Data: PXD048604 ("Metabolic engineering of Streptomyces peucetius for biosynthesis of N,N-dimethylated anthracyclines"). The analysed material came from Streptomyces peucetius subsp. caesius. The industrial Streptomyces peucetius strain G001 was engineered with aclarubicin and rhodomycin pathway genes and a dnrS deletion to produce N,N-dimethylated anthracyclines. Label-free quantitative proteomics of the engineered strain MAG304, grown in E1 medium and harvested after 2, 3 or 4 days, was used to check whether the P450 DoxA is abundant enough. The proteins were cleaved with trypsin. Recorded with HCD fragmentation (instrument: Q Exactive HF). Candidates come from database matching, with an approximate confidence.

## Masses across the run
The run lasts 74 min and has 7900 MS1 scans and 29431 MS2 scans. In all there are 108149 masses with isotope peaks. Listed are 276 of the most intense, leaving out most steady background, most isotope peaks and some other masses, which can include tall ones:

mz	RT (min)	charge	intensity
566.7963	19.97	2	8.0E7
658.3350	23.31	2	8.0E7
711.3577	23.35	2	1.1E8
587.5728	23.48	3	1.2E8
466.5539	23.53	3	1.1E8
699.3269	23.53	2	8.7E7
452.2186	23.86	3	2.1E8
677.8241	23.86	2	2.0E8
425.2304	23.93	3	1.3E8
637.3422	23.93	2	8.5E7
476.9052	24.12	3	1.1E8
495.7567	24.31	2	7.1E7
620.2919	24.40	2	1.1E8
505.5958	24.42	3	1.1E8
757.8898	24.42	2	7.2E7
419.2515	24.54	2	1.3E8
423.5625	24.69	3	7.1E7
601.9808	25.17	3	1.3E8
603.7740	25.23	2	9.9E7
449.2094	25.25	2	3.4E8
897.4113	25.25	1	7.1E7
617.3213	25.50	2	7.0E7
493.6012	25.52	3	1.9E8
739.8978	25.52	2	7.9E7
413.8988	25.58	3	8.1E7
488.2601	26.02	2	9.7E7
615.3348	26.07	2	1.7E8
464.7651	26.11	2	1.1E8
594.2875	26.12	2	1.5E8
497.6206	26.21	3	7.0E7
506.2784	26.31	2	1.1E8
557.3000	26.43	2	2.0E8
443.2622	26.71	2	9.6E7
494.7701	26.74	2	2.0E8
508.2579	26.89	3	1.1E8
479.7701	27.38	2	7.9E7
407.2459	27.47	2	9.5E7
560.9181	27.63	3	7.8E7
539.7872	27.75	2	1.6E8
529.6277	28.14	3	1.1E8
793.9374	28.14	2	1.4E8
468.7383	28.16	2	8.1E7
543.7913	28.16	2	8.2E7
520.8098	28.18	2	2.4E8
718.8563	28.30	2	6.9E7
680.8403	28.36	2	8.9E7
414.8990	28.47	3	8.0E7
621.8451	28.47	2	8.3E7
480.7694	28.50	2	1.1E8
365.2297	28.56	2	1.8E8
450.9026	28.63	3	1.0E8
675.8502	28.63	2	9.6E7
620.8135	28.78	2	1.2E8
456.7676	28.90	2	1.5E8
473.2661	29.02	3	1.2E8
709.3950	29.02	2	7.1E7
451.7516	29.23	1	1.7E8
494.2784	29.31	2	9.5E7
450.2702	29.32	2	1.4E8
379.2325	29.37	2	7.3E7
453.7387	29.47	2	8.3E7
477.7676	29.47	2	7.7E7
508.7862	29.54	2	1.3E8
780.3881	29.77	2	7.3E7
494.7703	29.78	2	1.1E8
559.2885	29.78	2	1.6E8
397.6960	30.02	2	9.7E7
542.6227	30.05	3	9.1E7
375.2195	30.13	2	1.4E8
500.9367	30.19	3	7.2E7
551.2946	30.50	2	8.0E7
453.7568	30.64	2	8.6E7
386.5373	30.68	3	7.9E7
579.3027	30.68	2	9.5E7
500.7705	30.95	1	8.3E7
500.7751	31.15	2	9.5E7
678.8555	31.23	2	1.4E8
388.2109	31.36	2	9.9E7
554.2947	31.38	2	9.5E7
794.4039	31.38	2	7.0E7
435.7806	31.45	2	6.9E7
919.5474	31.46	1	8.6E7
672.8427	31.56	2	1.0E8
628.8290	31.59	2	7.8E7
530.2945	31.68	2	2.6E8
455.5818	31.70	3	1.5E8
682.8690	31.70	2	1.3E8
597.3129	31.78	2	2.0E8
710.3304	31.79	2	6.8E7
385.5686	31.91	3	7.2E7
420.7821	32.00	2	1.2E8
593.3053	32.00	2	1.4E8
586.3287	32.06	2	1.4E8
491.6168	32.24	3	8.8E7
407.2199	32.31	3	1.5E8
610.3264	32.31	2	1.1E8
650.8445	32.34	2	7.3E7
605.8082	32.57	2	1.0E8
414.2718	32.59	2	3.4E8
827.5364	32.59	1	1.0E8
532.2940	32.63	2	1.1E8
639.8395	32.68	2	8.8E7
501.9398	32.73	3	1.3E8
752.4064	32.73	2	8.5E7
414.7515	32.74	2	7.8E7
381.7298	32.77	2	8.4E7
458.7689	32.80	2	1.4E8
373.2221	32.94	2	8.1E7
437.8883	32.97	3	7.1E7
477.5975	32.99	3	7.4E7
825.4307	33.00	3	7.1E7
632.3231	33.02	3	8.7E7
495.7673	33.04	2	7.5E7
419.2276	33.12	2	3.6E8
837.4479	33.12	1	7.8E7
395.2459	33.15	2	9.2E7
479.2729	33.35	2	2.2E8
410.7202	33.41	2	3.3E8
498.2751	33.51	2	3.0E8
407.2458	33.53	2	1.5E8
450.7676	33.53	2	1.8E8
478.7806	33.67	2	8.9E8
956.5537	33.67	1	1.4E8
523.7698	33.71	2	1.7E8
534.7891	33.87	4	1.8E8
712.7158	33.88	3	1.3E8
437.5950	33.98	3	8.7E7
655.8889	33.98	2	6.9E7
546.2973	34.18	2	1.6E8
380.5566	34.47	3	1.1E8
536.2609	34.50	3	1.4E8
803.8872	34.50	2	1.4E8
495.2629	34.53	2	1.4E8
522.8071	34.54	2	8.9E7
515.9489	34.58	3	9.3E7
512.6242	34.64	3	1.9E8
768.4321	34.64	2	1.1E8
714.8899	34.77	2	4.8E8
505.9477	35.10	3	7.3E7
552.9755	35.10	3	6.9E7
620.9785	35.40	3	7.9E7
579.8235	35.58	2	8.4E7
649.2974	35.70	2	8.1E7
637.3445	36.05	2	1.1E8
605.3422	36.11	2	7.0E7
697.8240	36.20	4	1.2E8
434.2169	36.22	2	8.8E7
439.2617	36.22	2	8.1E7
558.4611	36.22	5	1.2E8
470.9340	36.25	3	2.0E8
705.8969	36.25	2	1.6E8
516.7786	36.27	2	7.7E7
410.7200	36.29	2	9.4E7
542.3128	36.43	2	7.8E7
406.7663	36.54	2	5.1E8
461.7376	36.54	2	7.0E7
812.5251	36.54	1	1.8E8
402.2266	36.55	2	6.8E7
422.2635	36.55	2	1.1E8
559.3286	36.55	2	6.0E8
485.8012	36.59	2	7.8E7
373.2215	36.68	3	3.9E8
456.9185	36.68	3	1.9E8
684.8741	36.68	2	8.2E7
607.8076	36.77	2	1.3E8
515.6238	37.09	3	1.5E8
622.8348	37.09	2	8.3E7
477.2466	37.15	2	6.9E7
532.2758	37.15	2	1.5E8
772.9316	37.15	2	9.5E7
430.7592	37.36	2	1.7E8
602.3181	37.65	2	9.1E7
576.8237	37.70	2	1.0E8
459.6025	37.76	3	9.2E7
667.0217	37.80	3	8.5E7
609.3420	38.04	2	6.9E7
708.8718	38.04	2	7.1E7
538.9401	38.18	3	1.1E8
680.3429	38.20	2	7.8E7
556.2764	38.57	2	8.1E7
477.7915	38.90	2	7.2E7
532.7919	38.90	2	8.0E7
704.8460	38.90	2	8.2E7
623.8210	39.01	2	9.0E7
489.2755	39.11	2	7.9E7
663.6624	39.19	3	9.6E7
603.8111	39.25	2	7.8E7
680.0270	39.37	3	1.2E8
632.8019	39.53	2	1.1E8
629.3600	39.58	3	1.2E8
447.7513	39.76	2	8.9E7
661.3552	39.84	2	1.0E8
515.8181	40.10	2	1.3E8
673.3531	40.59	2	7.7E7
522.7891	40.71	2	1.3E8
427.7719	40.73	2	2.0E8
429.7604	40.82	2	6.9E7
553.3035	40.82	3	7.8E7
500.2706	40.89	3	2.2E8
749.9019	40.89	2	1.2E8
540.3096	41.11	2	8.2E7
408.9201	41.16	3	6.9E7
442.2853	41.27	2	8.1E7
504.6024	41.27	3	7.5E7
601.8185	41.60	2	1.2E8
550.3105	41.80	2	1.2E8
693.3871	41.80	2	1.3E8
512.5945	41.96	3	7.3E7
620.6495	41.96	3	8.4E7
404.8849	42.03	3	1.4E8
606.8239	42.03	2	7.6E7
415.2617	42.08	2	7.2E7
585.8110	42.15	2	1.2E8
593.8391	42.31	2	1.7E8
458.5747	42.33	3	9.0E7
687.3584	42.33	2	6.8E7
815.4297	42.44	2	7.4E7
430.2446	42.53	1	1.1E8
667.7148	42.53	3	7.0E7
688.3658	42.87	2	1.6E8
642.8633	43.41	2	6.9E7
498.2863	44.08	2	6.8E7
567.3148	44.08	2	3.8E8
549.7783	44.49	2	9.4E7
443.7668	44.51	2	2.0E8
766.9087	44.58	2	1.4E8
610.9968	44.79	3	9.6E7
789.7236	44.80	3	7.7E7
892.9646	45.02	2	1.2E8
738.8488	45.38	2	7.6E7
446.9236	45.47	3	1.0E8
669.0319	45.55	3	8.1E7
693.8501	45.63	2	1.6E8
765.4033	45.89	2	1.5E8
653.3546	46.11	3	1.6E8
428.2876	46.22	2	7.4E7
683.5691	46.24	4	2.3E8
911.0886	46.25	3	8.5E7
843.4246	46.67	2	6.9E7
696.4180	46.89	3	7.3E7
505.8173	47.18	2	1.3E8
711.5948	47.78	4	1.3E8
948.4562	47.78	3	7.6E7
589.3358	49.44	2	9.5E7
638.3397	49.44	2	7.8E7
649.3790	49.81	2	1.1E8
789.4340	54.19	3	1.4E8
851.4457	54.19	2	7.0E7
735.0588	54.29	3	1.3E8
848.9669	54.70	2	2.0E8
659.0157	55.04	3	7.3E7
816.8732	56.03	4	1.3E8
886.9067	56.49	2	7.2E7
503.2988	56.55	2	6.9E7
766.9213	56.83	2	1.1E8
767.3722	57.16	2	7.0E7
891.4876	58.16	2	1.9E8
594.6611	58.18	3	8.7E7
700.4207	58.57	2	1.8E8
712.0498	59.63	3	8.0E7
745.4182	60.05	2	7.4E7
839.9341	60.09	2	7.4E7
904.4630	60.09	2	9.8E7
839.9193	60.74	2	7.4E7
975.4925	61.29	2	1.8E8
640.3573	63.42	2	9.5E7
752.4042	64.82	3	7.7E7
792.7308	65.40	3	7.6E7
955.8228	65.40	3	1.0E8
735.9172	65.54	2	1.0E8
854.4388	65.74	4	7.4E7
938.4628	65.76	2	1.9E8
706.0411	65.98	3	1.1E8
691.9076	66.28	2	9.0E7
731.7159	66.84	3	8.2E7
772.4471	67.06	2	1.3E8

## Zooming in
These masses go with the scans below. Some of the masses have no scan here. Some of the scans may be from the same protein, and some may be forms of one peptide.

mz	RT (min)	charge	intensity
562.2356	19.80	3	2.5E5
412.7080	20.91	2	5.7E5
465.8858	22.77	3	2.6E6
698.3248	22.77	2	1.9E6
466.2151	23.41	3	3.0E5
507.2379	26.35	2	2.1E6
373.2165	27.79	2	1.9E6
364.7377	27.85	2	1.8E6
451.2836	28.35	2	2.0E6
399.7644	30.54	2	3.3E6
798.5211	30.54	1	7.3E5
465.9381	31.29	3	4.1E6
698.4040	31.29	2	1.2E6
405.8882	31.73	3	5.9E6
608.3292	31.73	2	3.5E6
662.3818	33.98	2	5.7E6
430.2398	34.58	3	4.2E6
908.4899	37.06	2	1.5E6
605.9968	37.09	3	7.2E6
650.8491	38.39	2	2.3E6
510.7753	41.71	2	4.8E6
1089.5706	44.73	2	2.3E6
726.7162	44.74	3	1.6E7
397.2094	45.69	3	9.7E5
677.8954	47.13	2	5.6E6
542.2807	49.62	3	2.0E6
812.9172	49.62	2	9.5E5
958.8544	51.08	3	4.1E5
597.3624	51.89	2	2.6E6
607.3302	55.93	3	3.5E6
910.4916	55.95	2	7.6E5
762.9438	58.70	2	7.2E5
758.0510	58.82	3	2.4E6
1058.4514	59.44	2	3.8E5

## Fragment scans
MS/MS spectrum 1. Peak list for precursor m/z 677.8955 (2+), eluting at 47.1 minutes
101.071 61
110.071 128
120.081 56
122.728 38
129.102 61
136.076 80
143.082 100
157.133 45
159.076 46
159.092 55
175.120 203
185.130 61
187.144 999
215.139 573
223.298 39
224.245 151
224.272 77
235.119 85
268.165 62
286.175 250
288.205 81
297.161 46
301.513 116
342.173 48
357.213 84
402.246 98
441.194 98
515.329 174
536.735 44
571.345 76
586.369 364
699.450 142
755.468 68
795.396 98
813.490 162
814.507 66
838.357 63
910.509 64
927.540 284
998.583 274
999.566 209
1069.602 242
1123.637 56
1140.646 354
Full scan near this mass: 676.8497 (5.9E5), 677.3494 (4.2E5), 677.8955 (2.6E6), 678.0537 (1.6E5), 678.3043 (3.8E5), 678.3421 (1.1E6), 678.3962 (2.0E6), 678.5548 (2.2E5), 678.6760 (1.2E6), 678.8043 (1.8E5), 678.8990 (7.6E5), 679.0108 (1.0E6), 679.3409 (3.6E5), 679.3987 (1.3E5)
Annotation: 175.120 = y1; 288.205 = y2; 402.246 = y3; 515.329 = y4; 586.369 = y5; 699.450 = y6; 813.490 = y7; 927.540 = y8; 998.583 = y9; 1069.602 = y10; 1140.646 = y11; 215.139 = b2; 286.175 = b3; 357.213 = b4; 910.509 = y8-NH3; 1123.637 = y11-NH3; 268.165 = b3-H2O; 187.144 = a2; 143.082 = internal AA; 157.133 = internal LA-CO; 185.130 = internal LA
Candidates:
1. TLAAANNLALNLR (prob. 0.99)
Protein: FxSxx-COOH system tetratricopeptide repeat protein (fxsT, A0ABY6I2X8)

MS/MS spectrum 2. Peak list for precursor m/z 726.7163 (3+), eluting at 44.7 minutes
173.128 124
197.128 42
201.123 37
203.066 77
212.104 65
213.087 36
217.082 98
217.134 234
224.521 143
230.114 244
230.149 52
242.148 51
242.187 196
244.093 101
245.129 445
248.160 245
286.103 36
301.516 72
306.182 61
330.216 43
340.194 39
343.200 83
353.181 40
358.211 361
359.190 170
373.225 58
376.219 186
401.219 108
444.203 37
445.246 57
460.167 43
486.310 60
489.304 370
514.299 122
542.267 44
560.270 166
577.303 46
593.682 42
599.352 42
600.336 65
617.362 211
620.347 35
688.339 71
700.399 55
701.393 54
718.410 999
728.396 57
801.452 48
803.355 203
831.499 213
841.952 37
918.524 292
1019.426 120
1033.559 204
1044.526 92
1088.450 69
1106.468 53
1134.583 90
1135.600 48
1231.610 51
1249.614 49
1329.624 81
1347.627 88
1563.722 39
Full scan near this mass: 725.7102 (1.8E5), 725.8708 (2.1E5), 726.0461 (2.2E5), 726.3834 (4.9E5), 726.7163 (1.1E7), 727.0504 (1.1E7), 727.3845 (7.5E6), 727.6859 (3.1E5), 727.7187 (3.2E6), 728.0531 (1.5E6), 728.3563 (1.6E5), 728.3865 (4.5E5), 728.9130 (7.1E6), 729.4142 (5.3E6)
Annotation: 248.160 = y2; 376.219 = y3; 489.304 = y4; 617.362 = y5; 718.410 = y6; 831.499 = y7; 918.524 = y8; 1033.559 = y9; 1249.614 = y11; 242.187 = b2; 486.310 = b4; 801.452 = b7; 1044.526 = b9; 1347.627 = b12; 230.149 = y2-H2O; 358.211 = y3-H2O; 359.190 = y3-NH3; 599.352 = y5-H2O; 600.336 = y5-NH3; 700.399 = y6-H2O; 701.393 = y6-NH3; 1231.610 = y11-H2O; 1329.624 = b12-H2O; 173.128 = internal IS-CO; 201.123 = internal IS; 203.066 = internal SD; 212.104 = internal TQ-H2O; 217.082 = internal DT; 217.134 = internal PF-CO; 230.114 = internal TQ; 242.148 = internal QL; 244.093 = internal DQ; 245.129 = internal PF; 343.200 = internal ITQ; 373.225 = internal KPF; 445.246 = internal PFIS; 460.167 = internal DQDT; 560.270 = internal PFISD
Candidates:
1. IKPFISDQDTDSITQLQTK (prob. 0.99)

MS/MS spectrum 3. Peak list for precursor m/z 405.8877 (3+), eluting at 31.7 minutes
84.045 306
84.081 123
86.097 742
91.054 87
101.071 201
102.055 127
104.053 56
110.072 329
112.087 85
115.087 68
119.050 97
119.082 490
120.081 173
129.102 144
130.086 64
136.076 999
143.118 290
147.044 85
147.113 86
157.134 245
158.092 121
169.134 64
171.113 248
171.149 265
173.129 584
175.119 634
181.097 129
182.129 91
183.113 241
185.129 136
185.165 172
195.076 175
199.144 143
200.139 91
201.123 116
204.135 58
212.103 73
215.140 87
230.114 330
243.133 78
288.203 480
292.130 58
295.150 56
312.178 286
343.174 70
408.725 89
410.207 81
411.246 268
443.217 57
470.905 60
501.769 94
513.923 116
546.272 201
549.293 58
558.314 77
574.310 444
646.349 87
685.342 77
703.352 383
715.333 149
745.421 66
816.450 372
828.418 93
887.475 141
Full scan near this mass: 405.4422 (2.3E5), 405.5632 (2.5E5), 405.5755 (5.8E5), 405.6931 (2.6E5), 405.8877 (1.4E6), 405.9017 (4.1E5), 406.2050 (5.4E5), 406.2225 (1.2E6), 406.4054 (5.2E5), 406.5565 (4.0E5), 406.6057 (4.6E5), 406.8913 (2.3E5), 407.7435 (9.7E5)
Annotation: 175.119 = y1; 312.178 = y2; 411.246 = y3; 574.310 = y4; 703.352 = y5; 408.725 = y6++; 887.475 = y7; 230.114 = b2; 158.092 = y1-NH3; 295.150 = y2-NH3; 685.342 = y5-H2O; 343.174 = y5-H2O++; 549.293 = y9-NH3++; 212.103 = b2-H2O; 143.118 = internal VA-CO; 157.134 = internal AL-CO; 171.113 = internal VA; 185.129 = internal AL; 215.140 = internal LE-CO; 243.133 = internal LE; 84.045 = imm E-H2O; 86.097 = imm L/I; 101.071 = imm Q; 102.055 = imm E; 110.072 = imm H; 112.087 = imm R-NH3; 136.076 = imm Y
Candidates:
1. TQVALEYVHR (prob. 0.99)
Protein: FxSxx-COOH system tetratricopeptide repeat protein (fxsT, A0ABY6I2X8)

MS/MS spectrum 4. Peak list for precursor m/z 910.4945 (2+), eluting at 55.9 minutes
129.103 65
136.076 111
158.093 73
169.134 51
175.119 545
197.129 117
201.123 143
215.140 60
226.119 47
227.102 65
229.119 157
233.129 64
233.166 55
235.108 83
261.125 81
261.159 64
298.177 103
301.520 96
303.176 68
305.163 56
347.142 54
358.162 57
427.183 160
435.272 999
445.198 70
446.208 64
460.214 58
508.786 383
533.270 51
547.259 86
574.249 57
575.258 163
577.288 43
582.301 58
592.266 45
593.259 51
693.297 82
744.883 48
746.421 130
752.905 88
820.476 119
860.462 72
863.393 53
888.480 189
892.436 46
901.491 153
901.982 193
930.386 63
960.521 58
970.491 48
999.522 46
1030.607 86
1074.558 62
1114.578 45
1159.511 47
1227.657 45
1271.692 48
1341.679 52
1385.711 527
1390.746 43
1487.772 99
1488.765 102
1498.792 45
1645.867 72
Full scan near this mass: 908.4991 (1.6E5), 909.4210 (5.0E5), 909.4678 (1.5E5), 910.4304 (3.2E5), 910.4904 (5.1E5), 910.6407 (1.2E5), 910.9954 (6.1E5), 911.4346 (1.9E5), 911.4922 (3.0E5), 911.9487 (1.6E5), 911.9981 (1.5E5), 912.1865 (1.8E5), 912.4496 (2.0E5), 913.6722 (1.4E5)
Annotation: 175.119 = y1; 435.272 = y3; 746.421 = y6; 860.462 = y7; 508.786 = y8++; 752.905 = y12++; 215.140 = b2; 960.521 = b8; 1074.558 = b9; 1385.711 = b12; 1498.792 = b13; 1645.867 = b14; 158.093 = y1-NH3; 305.163 = y2-NH3; 533.270 = y4-NH3; 1227.657 = y10-NH3; 1487.772 = y12-NH3; 197.129 = b2-H2O; 298.177 = b3-H2O; 901.491 = p-H2O++; 901.982 = p-NH3++; 201.123 = internal ID-CO; 229.119 = internal ID; 233.129 = internal PY-CO; 233.166 = internal LF-CO; 261.125 = internal PY; 261.159 = internal LF; 136.076 = imm Y; 1488.765 = y12-NH3 iso1
Candidates:
1. LTTPYIDRNPVDLFR (prob. 0.99)
Protein: FxSxx-COOH system tetratricopeptide repeat protein (fxsT, A0ABY6I2X8)

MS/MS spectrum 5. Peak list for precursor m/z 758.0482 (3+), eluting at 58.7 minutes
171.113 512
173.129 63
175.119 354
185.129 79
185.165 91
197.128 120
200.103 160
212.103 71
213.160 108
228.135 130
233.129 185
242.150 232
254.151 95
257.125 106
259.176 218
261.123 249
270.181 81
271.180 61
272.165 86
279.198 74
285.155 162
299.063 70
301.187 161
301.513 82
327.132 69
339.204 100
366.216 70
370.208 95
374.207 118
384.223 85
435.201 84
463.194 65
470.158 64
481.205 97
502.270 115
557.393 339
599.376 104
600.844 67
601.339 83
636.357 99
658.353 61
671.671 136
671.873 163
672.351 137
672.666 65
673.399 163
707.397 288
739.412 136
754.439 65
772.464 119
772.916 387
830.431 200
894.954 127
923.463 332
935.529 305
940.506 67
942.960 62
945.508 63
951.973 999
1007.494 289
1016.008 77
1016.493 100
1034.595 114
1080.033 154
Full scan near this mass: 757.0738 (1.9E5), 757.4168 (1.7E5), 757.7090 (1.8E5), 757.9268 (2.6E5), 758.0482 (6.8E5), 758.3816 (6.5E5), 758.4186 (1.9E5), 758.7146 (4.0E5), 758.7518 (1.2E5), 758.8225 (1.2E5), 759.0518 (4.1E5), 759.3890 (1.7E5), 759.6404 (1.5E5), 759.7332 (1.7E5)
Annotation: 175.119 = y1; 557.393 = y4; 279.198 = y4++; 600.844 = y10++; 636.357 = y11++; 671.873 = y12++; 707.397 = y13++; 772.916 = y14++; 830.431 = y15++; 894.954 = y16++; 923.463 = y17++; 951.973 = y18++; 1016.008 = y19++; 1080.033 = y21++; 171.113 = b2; 242.150 = b3; 370.208 = b4; 942.960 = y18-H2O++; 1007.494 = y19-NH3++; 185.129 = internal AI; 200.103 = internal AQ; 257.125 = internal GAQ
Candidates:
1. LGAQGGEDMAAASQEAIDLLRR (prob. 0.99)
Protein: FxSxx-COOH system tetratricopeptide repeat protein (fxsT, A0ABY6I2X8)

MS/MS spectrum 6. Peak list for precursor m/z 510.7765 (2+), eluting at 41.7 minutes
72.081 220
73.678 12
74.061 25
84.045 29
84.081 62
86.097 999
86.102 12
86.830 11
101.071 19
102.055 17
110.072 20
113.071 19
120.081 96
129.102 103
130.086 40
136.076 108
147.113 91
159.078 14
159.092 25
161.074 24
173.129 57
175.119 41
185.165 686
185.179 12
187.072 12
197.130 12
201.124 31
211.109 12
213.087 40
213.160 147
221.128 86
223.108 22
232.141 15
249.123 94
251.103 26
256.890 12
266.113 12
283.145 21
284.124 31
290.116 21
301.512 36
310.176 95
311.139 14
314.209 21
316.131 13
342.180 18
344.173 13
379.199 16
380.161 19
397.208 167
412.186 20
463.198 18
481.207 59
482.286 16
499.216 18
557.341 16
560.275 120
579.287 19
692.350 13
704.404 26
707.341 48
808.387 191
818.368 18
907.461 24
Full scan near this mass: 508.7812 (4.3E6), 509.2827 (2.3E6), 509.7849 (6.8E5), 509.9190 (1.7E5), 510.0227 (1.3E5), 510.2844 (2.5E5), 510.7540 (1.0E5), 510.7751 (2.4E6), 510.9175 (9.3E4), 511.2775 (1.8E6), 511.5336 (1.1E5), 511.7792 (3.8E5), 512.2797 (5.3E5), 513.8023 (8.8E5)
Annotation: 147.113 = y1; 310.176 = y2; 397.208 = y3; 560.275 = y4; 707.341 = y5; 808.387 = y6; 907.461 = y7; 213.160 = b2; 314.209 = b3; 129.102 = y1-H2O; 130.086 = y1-NH3; 379.199 = y3-H2O; 185.165 = a2; 173.129 = internal VT-CO; 201.124 = internal VT; 221.128 = internal TF-CO; 223.108 = internal YS-CO; 249.123 = internal TF; 251.103 = internal YS; 283.145 = internal FY-CO; 311.139 = internal FY; 412.186 = internal TFY; 499.216 = internal TFYS; 72.081 = imm V; 74.061 = imm T; 84.081 = imm K-NH3; 86.097 = imm L/I; 120.081 = imm F; 136.076 = imm Y
Candidates:
1. IVTFYSYK (prob. 0.99)
Protein: FxSxx-COOH system tetratricopeptide repeat protein (fxsT, A0ABY6I2X8)

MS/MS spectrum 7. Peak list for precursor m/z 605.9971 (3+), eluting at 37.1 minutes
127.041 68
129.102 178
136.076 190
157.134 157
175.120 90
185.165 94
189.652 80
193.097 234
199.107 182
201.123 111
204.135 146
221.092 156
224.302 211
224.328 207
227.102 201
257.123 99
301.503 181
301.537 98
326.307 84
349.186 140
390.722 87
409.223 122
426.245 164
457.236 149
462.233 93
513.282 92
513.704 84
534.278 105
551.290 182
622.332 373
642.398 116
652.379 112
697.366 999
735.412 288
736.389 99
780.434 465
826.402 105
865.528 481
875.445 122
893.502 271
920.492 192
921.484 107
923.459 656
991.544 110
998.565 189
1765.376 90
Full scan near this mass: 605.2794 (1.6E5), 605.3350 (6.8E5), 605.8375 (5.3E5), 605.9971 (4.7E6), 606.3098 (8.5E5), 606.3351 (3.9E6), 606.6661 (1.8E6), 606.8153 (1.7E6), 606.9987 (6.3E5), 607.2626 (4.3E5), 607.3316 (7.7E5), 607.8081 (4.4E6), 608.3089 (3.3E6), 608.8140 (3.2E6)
Annotation: 175.120 = y1; 426.245 = y4; 513.282 = y5; 697.366 = y7; 349.186 = y7++; 826.402 = y8; 923.459 = y9; 462.233 = y9++; 652.379 = b6; 780.434 = b7; 390.722 = b7++; 409.223 = y4-NH3; 157.134 = a2
Candidates:
1. ALDRPVQLPEPSSPGPR (prob. 0.99)
Protein: FxSxx-COOH system tetratricopeptide repeat protein (fxsT, A0ABY6I2X8)

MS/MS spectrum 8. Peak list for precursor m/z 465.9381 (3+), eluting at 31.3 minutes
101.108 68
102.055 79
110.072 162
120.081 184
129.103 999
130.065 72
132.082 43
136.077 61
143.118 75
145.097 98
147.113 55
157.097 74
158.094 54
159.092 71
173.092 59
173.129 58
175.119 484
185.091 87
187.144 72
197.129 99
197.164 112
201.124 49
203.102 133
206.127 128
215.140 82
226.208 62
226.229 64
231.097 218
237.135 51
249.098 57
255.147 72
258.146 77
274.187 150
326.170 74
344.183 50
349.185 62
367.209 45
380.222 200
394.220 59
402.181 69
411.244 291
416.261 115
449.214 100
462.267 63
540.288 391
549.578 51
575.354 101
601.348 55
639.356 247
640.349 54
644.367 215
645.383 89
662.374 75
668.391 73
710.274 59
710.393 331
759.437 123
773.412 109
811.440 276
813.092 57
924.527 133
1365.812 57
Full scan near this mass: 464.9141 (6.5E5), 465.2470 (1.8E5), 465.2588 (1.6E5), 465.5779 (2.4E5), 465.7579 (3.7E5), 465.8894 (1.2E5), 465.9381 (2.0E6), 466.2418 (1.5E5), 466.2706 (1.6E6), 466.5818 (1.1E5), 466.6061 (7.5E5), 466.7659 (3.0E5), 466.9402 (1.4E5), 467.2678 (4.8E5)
Annotation: 175.119 = y1; 274.187 = y2; 411.244 = y3; 206.127 = y3++; 540.288 = y4; 639.356 = y5; 710.393 = y6; 811.440 = y7; 924.527 = y8; 158.094 = y1-NH3; 394.220 = y3-NH3; 668.391 = b6-H2O; 101.108 = a1; 326.170 = internal ITE-H2O; 344.183 = internal ITE; 102.055 = imm E; 110.072 = imm H
Candidates:
1. KITELTAVEHVR (prob. 0.99)

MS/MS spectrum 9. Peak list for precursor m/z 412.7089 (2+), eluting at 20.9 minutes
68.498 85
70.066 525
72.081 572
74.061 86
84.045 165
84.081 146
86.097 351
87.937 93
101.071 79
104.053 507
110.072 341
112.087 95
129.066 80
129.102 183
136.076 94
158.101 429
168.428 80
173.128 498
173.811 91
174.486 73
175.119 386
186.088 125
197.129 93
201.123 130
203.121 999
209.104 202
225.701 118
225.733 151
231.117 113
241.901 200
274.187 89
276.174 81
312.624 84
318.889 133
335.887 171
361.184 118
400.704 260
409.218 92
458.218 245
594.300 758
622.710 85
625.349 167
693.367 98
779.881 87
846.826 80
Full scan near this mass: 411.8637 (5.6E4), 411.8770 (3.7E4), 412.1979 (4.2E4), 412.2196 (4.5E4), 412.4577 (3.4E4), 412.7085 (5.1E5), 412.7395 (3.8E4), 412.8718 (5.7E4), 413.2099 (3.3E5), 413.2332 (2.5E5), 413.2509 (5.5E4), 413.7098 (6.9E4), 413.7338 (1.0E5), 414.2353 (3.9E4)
Annotation: 175.119 = y1; 409.218 = y3; 594.300 = y5; 693.367 = y6; 231.117 = b2; 203.121 = a2; 72.081 = imm V; 84.045 = imm Q-NH3; 101.071 = imm Q; 104.053 = imm M; 112.087 = imm R-NH3; 136.076 = imm Y
Candidates:
1. MVGQYAR (prob. 0.85)
Protein: FxSxx-COOH system tetratricopeptide repeat protein (fxsT, A0ABY6I2X8)

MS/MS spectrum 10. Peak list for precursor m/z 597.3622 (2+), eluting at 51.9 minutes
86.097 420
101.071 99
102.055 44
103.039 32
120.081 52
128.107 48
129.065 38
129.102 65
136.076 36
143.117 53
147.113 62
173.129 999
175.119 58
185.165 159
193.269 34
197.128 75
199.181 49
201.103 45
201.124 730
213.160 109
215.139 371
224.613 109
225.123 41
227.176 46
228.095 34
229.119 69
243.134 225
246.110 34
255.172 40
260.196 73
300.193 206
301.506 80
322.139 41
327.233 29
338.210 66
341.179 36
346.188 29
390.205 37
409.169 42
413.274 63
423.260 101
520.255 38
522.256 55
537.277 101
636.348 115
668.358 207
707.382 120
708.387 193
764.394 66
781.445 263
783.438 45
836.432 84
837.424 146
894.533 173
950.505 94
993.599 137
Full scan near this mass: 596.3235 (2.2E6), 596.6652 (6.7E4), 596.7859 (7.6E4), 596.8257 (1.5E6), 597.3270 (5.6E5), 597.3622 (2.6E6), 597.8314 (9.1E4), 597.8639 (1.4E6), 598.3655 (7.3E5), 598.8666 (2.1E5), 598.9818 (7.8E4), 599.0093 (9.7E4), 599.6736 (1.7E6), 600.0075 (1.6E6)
Annotation: 147.113 = y1; 260.196 = y2; 423.260 = y3; 668.358 = y6; 781.445 = y7; 894.533 = y8; 993.599 = y9; 201.124 = b2; 300.193 = b3; 413.274 = b4; 129.102 = y1-H2O; 173.129 = a2; 185.165 = internal VL-CO; 199.181 = internal LL-CO; 213.160 = internal VL; 227.176 = internal LL; 246.110 = internal SSA; 322.139 = internal SAY; 409.169 = internal SSAY; 86.097 = imm L/I; 136.076 = imm Y
Candidates:
1. TVVLLSSAYLK (prob. 0.99)
Protein: FxSxx-COOH system tetratricopeptide repeat protein (fxsT, A0ABY6I2X8)

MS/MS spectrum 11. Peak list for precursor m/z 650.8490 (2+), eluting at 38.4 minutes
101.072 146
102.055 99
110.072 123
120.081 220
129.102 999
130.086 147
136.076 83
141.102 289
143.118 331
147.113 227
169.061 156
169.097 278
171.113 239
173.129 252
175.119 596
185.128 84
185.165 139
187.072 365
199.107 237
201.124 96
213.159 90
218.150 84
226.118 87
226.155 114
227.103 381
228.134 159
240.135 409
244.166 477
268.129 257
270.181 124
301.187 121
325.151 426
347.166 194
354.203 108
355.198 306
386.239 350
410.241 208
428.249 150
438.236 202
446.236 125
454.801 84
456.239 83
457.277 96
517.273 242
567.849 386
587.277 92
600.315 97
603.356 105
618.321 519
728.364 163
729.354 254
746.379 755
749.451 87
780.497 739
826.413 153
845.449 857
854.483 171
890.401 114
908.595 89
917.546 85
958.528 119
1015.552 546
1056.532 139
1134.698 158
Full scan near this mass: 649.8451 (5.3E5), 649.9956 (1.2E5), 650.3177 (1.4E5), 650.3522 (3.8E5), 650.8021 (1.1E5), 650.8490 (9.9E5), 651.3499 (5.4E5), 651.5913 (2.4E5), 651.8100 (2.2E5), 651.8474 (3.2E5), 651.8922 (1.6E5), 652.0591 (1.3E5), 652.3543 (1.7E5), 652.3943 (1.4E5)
Annotation: 175.119 = y1; 347.166 = y3; 446.236 = y4; 517.273 = y5; 618.321 = y6; 746.379 = y7; 845.449 = y8; 958.528 = y9; 1015.552 = y10; 187.072 = b2; 600.315 = y6-H2O; 728.364 = y7-H2O; 729.354 = y7-NH3; 169.061 = b2-H2O; 268.129 = b3-H2O; 325.151 = b4-H2O; 438.236 = b5-H2O; 102.055 = a1; 228.134 = internal AVG; 270.181 = internal VGL; 101.072 = imm Q
Candidates:
1. EGVGLVQTAVGDR (prob. 0.99)

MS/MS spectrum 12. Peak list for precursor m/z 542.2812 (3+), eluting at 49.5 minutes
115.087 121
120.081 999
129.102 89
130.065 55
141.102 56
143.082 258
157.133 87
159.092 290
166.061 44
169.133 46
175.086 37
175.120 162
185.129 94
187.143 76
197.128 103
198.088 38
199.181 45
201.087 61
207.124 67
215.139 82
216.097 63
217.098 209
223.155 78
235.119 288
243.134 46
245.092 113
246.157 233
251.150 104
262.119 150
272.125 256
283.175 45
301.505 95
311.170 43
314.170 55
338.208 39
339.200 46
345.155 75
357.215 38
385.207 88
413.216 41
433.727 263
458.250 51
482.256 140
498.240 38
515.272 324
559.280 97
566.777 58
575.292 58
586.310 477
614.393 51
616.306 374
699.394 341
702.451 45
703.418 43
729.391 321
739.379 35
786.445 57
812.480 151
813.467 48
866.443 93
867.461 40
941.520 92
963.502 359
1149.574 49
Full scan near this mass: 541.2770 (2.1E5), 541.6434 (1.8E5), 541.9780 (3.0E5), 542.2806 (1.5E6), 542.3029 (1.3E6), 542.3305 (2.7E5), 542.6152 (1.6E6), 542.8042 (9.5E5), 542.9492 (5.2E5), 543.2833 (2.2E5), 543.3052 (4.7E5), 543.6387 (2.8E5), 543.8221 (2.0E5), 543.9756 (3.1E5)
Annotation: 175.120 = y1; 246.157 = y2; 559.280 = y5; 616.306 = y6; 729.391 = y7; 866.443 = y8; 433.727 = y8++; 963.502 = y9; 482.256 = y9++; 1149.574 = y10; 575.292 = y10++; 739.379 = y13++; 262.119 = b2; 566.777 = y10-NH3++; 245.092 = b2-NH3; 345.155 = b3-H2O; 187.143 = internal TI-CO; 197.128 = internal TI-H2O; 198.088 = internal NT-H2O; 201.087 = internal EA; 207.124 = internal PH-CO; 215.139 = internal TI; 216.097 = internal NT; 223.155 = internal HL-CO; 235.119 = internal PH; 251.150 = internal HL; 120.081 = imm F; 159.092 = imm W
Candidates:
1. FNTIWPHLGPSEAR (prob. 0.99)
Protein: FxSxx-COOH system tetratricopeptide repeat protein (fxsT, A0ABY6I2X8)
Further peaks fit a co-eluting peptide: AAELLAGPWR/2 at m/z 542.30, with 143.082 = b2; 272.125 = b3; 385.207 = b4; 458.250 = y3; 515.272 = y4; 586.310 = y5; 699.394 = y6; 812.480 = y7; 941.520 = y8

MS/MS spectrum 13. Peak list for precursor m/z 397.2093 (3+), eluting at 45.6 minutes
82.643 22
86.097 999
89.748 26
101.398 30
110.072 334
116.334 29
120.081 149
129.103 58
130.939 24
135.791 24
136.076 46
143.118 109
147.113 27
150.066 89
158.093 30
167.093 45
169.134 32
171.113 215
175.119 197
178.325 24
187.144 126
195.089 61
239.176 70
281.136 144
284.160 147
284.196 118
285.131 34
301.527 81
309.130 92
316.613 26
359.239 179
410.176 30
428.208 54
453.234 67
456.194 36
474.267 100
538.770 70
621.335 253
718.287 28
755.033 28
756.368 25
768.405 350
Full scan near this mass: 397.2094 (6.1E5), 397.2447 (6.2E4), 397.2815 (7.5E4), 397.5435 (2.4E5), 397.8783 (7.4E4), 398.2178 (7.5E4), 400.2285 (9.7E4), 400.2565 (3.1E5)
Annotation: 175.119 = y1; 359.239 = y3; 474.267 = y4; 621.335 = y5; 768.405 = y6; 453.234 = y7++; 538.770 = y10++; 171.113 = b2; 158.093 = y1-NH3; 143.118 = a2; 167.093 = internal GH-CO; 195.089 = internal GH; 309.130 = internal GGGH; 86.097 = imm L/I; 110.072 = imm H; 120.081 = imm F
Candidates:
1. LGGGHFFDALR (prob. 0.99)
Protein: FxSxx-COOH system tetratricopeptide repeat protein (fxsT, A0ABY6I2X8)

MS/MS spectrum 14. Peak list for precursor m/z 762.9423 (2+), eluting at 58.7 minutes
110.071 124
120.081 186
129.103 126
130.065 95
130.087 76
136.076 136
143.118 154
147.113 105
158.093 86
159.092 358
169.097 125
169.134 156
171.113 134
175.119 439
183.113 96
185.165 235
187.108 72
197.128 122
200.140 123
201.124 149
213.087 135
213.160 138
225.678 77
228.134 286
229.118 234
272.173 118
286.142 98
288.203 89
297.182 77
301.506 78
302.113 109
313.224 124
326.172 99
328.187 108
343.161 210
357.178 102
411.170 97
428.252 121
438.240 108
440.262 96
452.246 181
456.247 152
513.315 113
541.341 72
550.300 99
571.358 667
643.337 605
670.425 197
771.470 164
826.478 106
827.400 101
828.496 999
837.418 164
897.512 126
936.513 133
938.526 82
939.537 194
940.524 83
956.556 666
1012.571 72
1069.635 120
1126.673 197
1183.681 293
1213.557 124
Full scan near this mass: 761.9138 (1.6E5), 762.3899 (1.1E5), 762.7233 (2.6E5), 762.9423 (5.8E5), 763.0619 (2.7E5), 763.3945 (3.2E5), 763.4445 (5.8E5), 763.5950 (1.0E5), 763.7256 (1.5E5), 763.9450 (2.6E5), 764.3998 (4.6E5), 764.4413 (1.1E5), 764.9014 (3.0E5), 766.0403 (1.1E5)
Annotation: 175.119 = y1; 288.203 = y2; 571.358 = y5; 670.425 = y6; 771.470 = y7; 828.496 = y8; 956.556 = y9; 1069.635 = y10; 1126.673 = y11; 1183.681 = y12; 229.118 = b2; 456.247 = b5; 158.093 = y1-NH3; 939.537 = y9-NH3; 438.240 = b5-H2O; 936.513 = b10-H2O; 201.124 = a2; 428.252 = a5; 143.118 = internal LG-CO; 169.097 = internal SV-H2O; 169.134 = internal VP-CO; 171.113 = internal LG; 185.165 = internal VL-CO; 187.108 = internal SV; 197.128 = internal VP; 213.160 = internal VL; 228.134 = internal LGG; 286.142 = internal DLG; 343.161 = internal DLGG
Candidates:
1. LDLGGLQGTVPSVLR (prob. 0.99)

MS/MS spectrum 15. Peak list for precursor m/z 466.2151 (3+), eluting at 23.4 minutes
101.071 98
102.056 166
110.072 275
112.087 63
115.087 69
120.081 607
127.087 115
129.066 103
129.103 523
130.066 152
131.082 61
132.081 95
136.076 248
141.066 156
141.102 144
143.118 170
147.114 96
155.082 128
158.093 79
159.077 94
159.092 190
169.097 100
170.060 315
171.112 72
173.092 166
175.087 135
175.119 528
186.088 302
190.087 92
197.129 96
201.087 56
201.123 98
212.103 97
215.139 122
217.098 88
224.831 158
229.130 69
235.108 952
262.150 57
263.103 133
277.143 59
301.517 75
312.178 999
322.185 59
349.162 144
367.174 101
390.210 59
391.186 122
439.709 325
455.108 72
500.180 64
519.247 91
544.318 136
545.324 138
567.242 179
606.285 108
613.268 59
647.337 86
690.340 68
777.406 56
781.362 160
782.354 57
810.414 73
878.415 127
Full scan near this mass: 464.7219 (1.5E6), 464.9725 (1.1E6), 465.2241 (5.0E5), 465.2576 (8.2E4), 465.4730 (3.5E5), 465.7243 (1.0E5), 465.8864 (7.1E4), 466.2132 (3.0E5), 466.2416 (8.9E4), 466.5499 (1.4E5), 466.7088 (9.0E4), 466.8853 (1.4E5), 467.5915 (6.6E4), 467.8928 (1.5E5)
Annotation: 175.119 = y1; 312.178 = y2; 613.268 = y5; 781.362 = y7; 391.186 = y7++; 878.415 = y8; 439.709 = y8++; 263.103 = b2; 158.093 = y1-NH3; 235.108 = a2; 101.071 = internal GA-CO; 129.066 = internal GA; 141.102 = internal AP-CO; 169.097 = internal AP; 186.088 = internal GGA; 567.242 = internal PPAGEN(+0.98); 102.056 = imm E; 110.072 = imm H; 112.087 = imm R-NH3; 120.081 = imm F
Candidates:
1. DFGGAAPPAGEN(+0.98)HR (prob. 0.70)

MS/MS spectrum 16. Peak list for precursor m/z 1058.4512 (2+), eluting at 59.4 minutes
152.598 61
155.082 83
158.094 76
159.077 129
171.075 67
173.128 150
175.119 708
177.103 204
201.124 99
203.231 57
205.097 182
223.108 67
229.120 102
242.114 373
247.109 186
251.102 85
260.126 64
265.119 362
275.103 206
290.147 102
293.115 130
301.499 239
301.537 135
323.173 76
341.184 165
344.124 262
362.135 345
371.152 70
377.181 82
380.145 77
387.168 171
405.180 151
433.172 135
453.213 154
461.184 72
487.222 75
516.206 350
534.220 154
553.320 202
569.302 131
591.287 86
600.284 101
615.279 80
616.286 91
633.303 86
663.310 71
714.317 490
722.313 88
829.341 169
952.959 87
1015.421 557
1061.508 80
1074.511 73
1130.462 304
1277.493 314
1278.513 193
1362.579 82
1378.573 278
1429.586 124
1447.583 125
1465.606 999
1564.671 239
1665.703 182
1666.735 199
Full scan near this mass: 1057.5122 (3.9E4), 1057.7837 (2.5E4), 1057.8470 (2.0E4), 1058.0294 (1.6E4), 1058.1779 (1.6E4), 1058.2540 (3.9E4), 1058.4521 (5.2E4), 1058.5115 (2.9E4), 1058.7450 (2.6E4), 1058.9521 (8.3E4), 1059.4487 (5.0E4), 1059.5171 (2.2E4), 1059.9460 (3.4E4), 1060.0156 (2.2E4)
Annotation: 175.119 = y1; 290.147 = y2; 453.213 = y3; 600.284 = y4; 714.317 = y5; 829.341 = y6; 1015.421 = y7; 1130.462 = y8; 1378.573 = y10; 1465.606 = y11; 1564.671 = y12; 1665.703 = y13; 293.115 = b2; 380.145 = b3; 158.094 = y1-NH3; 1447.583 = y11-H2O; 275.103 = b2-H2O; 362.135 = b3-H2O; 433.172 = b4-H2O; 534.220 = b5-H2O; 265.119 = a2; 159.077 = internal SA; 173.128 = internal TV-CO; 201.124 = internal TV; 223.108 = internal YS-CO; 242.114 = internal SAT-H2O; 251.102 = internal YS; 260.126 = internal SAT
Candidates:
1. EYSATVSTFDWDNFYDR (prob. 0.99)
Protein: FxSxx-COOH system tetratricopeptide repeat protein (fxsT, A0ABY6I2X8)

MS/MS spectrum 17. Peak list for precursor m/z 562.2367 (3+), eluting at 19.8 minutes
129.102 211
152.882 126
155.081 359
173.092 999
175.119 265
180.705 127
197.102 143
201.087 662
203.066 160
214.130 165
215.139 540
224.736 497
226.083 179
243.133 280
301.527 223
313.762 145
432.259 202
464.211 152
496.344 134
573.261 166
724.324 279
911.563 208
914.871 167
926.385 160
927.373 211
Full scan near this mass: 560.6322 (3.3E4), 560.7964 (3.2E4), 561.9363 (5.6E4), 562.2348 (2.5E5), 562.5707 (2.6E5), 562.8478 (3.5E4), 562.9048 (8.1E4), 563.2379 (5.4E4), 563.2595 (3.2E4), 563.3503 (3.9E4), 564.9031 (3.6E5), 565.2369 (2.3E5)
Annotation: -
Candidates: no peptide assigned

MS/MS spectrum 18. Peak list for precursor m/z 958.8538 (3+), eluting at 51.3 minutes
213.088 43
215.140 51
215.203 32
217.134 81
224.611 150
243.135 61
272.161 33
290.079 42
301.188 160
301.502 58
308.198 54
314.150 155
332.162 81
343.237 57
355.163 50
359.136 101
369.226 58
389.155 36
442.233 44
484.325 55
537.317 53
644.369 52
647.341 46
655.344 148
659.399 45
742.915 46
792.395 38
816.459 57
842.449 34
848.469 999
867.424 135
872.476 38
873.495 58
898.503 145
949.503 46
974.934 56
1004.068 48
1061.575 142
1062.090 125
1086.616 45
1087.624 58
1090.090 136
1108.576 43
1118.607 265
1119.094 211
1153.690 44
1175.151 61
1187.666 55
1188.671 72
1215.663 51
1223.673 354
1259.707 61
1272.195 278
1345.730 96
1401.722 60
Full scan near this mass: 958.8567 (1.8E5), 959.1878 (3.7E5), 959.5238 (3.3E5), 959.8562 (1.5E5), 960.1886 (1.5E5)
Annotation: 369.226 = y3; 537.317 = y5; 898.503 = y18++; 1061.575 = y21++; 1090.090 = y22++; 1118.607 = y23++; 1175.151 = y24++; 1223.673 = y25++; 1272.195 = y26++; 848.469 = y26+++; 1345.730 = y27++; 332.162 = b3; 314.150 = b3-H2O; 308.198 = internal PPL
Candidates:
1. SPFPPLGGPQTGPGTGPNPILAQRPAPPR (prob. 0.90)

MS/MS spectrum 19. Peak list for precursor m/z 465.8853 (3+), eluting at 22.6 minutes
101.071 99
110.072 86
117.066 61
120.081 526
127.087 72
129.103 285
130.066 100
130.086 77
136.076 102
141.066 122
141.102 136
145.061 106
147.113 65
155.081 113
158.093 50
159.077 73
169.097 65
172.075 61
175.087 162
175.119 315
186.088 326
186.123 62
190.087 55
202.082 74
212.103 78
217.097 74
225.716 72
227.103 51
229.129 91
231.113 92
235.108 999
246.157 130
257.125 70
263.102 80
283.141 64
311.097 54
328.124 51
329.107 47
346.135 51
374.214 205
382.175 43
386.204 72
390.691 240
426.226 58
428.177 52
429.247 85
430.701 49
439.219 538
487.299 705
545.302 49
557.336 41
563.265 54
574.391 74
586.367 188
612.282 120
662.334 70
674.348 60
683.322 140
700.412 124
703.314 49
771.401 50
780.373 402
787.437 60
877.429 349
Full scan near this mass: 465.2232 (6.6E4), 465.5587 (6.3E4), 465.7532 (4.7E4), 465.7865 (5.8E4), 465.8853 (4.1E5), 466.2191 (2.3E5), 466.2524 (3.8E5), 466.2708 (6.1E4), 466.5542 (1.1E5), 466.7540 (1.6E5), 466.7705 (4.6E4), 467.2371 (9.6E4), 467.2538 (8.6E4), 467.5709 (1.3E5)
Annotation: 175.119 = y1; 612.282 = y5; 683.322 = y6; 780.373 = y7; 390.691 = y7++; 877.429 = y8; 439.219 = y8++; 263.102 = b2; 158.093 = y1-NH3; 382.175 = y7-NH3++; 430.701 = y8-NH3++; 235.108 = a2; 141.102 = internal AP-CO; 169.097 = internal AP; 186.088 = internal GGA; 257.125 = internal GGAA; 110.072 = imm H; 120.081 = imm F
Candidates:
1. DFGGAAPPAGENHR (prob. 0.99)

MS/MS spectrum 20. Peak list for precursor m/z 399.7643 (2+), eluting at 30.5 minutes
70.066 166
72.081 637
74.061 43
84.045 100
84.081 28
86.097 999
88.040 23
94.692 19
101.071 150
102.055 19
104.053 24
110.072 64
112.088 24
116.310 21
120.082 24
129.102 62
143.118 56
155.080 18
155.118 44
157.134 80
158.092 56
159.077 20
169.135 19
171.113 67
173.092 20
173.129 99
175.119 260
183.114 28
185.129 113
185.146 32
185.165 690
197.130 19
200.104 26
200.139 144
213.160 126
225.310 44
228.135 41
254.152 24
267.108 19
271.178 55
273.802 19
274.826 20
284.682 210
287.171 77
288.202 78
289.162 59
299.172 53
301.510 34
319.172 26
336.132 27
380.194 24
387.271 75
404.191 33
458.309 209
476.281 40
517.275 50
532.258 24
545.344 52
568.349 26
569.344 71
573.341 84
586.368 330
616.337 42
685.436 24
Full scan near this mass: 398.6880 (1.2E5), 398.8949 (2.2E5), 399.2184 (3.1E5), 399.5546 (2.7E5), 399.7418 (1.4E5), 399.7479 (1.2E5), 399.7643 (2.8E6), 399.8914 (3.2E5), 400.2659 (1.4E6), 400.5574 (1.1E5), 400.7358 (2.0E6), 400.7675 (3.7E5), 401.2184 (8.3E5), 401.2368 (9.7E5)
Annotation: 175.119 = y1; 288.202 = y2; 387.271 = y3; 458.309 = y4; 586.368 = y5; 685.436 = y6; 213.160 = b2; 158.092 = y1-NH3; 271.178 = y2-NH3; 569.344 = y5-NH3; 185.165 = a2; 143.118 = internal AV-CO; 171.113 = internal AV; 200.104 = internal QA; 200.139 = internal VQ-CO; 228.135 = internal VQ; 299.172 = internal VQA; 72.081 = imm V; 84.045 = imm Q-NH3; 86.097 = imm L/I; 101.071 = imm Q; 112.088 = imm R-NH3
Candidates:
1. LVQAVIR (prob. 0.99)
Protein: FxSxx-COOH system tetratricopeptide repeat protein (fxsT, A0ABY6I2X8)

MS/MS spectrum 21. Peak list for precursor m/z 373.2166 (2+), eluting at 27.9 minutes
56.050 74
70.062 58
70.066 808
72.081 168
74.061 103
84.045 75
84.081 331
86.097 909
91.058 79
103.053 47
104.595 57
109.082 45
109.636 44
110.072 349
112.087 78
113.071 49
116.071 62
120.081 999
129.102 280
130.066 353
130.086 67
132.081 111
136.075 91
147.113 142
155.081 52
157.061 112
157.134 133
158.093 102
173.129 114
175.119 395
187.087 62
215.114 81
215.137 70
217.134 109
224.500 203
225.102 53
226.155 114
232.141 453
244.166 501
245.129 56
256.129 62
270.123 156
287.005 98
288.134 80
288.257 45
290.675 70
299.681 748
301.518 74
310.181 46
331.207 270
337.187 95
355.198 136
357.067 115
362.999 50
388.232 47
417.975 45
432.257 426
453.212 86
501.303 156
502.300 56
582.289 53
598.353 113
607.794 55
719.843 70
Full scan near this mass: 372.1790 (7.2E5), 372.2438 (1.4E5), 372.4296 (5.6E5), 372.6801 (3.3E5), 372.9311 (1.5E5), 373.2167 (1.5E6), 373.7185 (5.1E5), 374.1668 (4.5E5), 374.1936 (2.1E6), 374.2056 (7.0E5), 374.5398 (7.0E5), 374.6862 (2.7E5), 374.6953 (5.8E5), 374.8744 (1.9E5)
Annotation: 147.113 = y1; 244.166 = y2; 501.303 = y5; 598.353 = y6; 299.681 = y6++; 245.129 = b2; 129.102 = y1-H2O; 130.086 = y1-NH3; 226.155 = y2-H2O; 290.675 = y6-H2O++; 217.134 = a2; 256.129 = internal PGT; 355.198 = internal PGTV; 70.066 = imm P; 72.081 = imm V; 74.061 = imm T; 84.081 = imm K-NH3; 120.081 = imm F
Candidates:
1. FPGTVPK (prob. 0.80)
Protein: FxSxx-COOH system tetratricopeptide repeat protein (fxsT, A0ABY6I2X8), if the peptide is right

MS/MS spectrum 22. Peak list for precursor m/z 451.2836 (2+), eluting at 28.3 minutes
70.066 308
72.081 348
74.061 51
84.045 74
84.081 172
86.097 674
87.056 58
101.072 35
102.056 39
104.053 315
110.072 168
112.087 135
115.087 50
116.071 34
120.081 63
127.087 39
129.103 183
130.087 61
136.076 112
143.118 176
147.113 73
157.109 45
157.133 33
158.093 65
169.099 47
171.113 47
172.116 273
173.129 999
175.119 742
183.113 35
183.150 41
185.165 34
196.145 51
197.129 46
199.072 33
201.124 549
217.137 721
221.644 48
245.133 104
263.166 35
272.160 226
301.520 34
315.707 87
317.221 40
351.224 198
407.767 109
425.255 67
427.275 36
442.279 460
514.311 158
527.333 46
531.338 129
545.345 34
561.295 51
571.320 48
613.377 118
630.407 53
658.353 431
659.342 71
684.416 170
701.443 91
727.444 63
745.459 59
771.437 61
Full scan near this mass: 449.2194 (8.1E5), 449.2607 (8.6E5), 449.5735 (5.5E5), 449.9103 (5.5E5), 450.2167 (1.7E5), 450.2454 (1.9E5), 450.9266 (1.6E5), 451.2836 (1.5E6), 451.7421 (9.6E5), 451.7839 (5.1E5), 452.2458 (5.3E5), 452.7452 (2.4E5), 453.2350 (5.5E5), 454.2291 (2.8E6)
Annotation: 175.119 = y1; 531.338 = y4; 630.407 = y5; 315.707 = y5++; 701.443 = y6; 351.224 = y6++; 407.767 = y7++; 201.124 = b2; 272.160 = b3; 727.444 = b7; 157.109 = y1-H2O; 158.093 = y1-NH3; 427.275 = y3-NH3; 514.311 = y4-NH3; 613.377 = y5-NH3; 684.416 = y6-NH3; 183.113 = b2-H2O; 173.129 = a2; 442.279 = p-H2O++; 143.118 = internal AV-CO; 171.113 = internal AV; 72.081 = imm V; 86.097 = imm L/I; 112.087 = imm R-NH3
Candidates:
1. SLAVSLRR (prob. 0.99)
Protein: FxSxx-COOH system tetratricopeptide repeat protein (fxsT, A0ABY6I2X8)

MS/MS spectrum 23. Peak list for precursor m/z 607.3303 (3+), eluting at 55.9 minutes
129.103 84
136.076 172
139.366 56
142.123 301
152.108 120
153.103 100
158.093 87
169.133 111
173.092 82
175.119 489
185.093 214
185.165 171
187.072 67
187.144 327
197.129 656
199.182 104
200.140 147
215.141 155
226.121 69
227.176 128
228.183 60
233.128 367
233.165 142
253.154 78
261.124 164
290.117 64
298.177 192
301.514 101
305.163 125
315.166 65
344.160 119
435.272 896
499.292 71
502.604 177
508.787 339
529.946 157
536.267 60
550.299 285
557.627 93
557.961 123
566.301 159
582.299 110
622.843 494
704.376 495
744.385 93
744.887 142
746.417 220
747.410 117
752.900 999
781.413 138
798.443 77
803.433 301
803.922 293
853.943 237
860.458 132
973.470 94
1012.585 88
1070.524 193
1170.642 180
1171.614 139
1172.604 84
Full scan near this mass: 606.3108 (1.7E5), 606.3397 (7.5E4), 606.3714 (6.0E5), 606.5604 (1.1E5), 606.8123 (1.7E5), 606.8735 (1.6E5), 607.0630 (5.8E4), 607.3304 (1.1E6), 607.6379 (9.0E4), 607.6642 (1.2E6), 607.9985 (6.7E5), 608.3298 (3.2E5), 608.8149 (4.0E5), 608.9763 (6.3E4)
Same neutral mass as scan 4, at another charge and at about the same time. Recurring here: scan 4's b2, y1, y3, y6, y7, y8++ and y12++.
Annotation: 175.119 = y1; 435.272 = y3; 550.299 = y4; 746.417 = y6; 860.458 = y7; 508.787 = y8++; 566.301 = y9++; 622.843 = y10++; 704.376 = y11++; 752.900 = y12++; 803.433 = y13++; 853.943 = y14++; 215.141 = b2; 1171.614 = b10; 158.093 = y1-NH3; 305.163 = y2-NH3; 744.385 = y12-NH3++; 197.129 = b2-H2O; 298.177 = b3-H2O; 187.144 = a2; 233.128 = internal PY-CO; 261.124 = internal PY; 136.076 = imm Y; 744.887 = y12-NH3++ iso1
Candidates:
1. LTTPYIDRNPVDLFR (prob. 0.99)
Protein: FxSxx-COOH system tetratricopeptide repeat protein (fxsT, A0ABY6I2X8)

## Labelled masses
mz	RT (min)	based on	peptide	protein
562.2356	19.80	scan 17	no label	-
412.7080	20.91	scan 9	MVGQYAR	fxsT
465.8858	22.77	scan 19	DFGGAAPPAGENHR	-
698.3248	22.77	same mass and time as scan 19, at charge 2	DFGGAAPPAGENHR	-
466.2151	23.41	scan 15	DFGGAAPPAGEN(+0.98)HR (uncertain)	-
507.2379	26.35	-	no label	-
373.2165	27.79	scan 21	FPGTVPK (uncertain)	fxsT, if the peptide is right
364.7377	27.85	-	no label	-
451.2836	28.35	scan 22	SLAVSLRR	fxsT
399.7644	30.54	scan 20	LVQAVIR	fxsT
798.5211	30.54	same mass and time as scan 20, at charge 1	LVQAVIR	fxsT
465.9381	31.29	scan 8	KITELTAVEHVR	-
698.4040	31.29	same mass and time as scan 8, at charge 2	KITELTAVEHVR	-
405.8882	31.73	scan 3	TQVALEYVHR	fxsT
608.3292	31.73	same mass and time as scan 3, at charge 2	TQVALEYVHR	fxsT
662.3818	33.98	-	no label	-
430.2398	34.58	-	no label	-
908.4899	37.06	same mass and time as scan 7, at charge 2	ALDRPVQLPEPSSPGPR	fxsT
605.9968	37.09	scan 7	ALDRPVQLPEPSSPGPR	fxsT
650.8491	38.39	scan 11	EGVGLVQTAVGDR	-
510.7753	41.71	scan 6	IVTFYSYK	fxsT
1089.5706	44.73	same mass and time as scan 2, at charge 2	IKPFISDQDTDSITQLQTK	-
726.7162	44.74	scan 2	IKPFISDQDTDSITQLQTK	-
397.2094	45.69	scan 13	LGGGHFFDALR	fxsT
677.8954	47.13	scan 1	TLAAANNLALNLR	fxsT
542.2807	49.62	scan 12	FNTIWPHLGPSEAR	fxsT
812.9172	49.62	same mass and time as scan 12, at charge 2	FNTIWPHLGPSEAR	fxsT
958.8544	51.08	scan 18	SPFPPLGGPQTGPGTGPNPILAQRPAPPR	-
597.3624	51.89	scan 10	TVVLLSSAYLK	fxsT
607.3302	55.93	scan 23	LTTPYIDRNPVDLFR	fxsT
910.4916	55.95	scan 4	LTTPYIDRNPVDLFR	fxsT
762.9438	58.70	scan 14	LDLGGLQGTVPSVLR	-
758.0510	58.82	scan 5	LGAQGGEDMAAASQEAIDLLRR	fxsT
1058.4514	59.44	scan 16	EYSATVSTFDWDNFYDR	fxsT

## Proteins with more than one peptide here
- Scans 1, 3, 4, 5, 6, 7, 9, 10, 12, 13, 16, 20, 22 and 23: 13 peptides of FxSxx-COOH system tetratricopeptide repeat protein (fxsT, A0ABY6I2X8). These scans cover residues 9-16, 131-158, 391-401, 434-448, 461-477, 534-543, 573-594, 810-816, 855-868, 1001-1020 and 1091-1098 of its 1313 residues. Scan 21 may belong here too.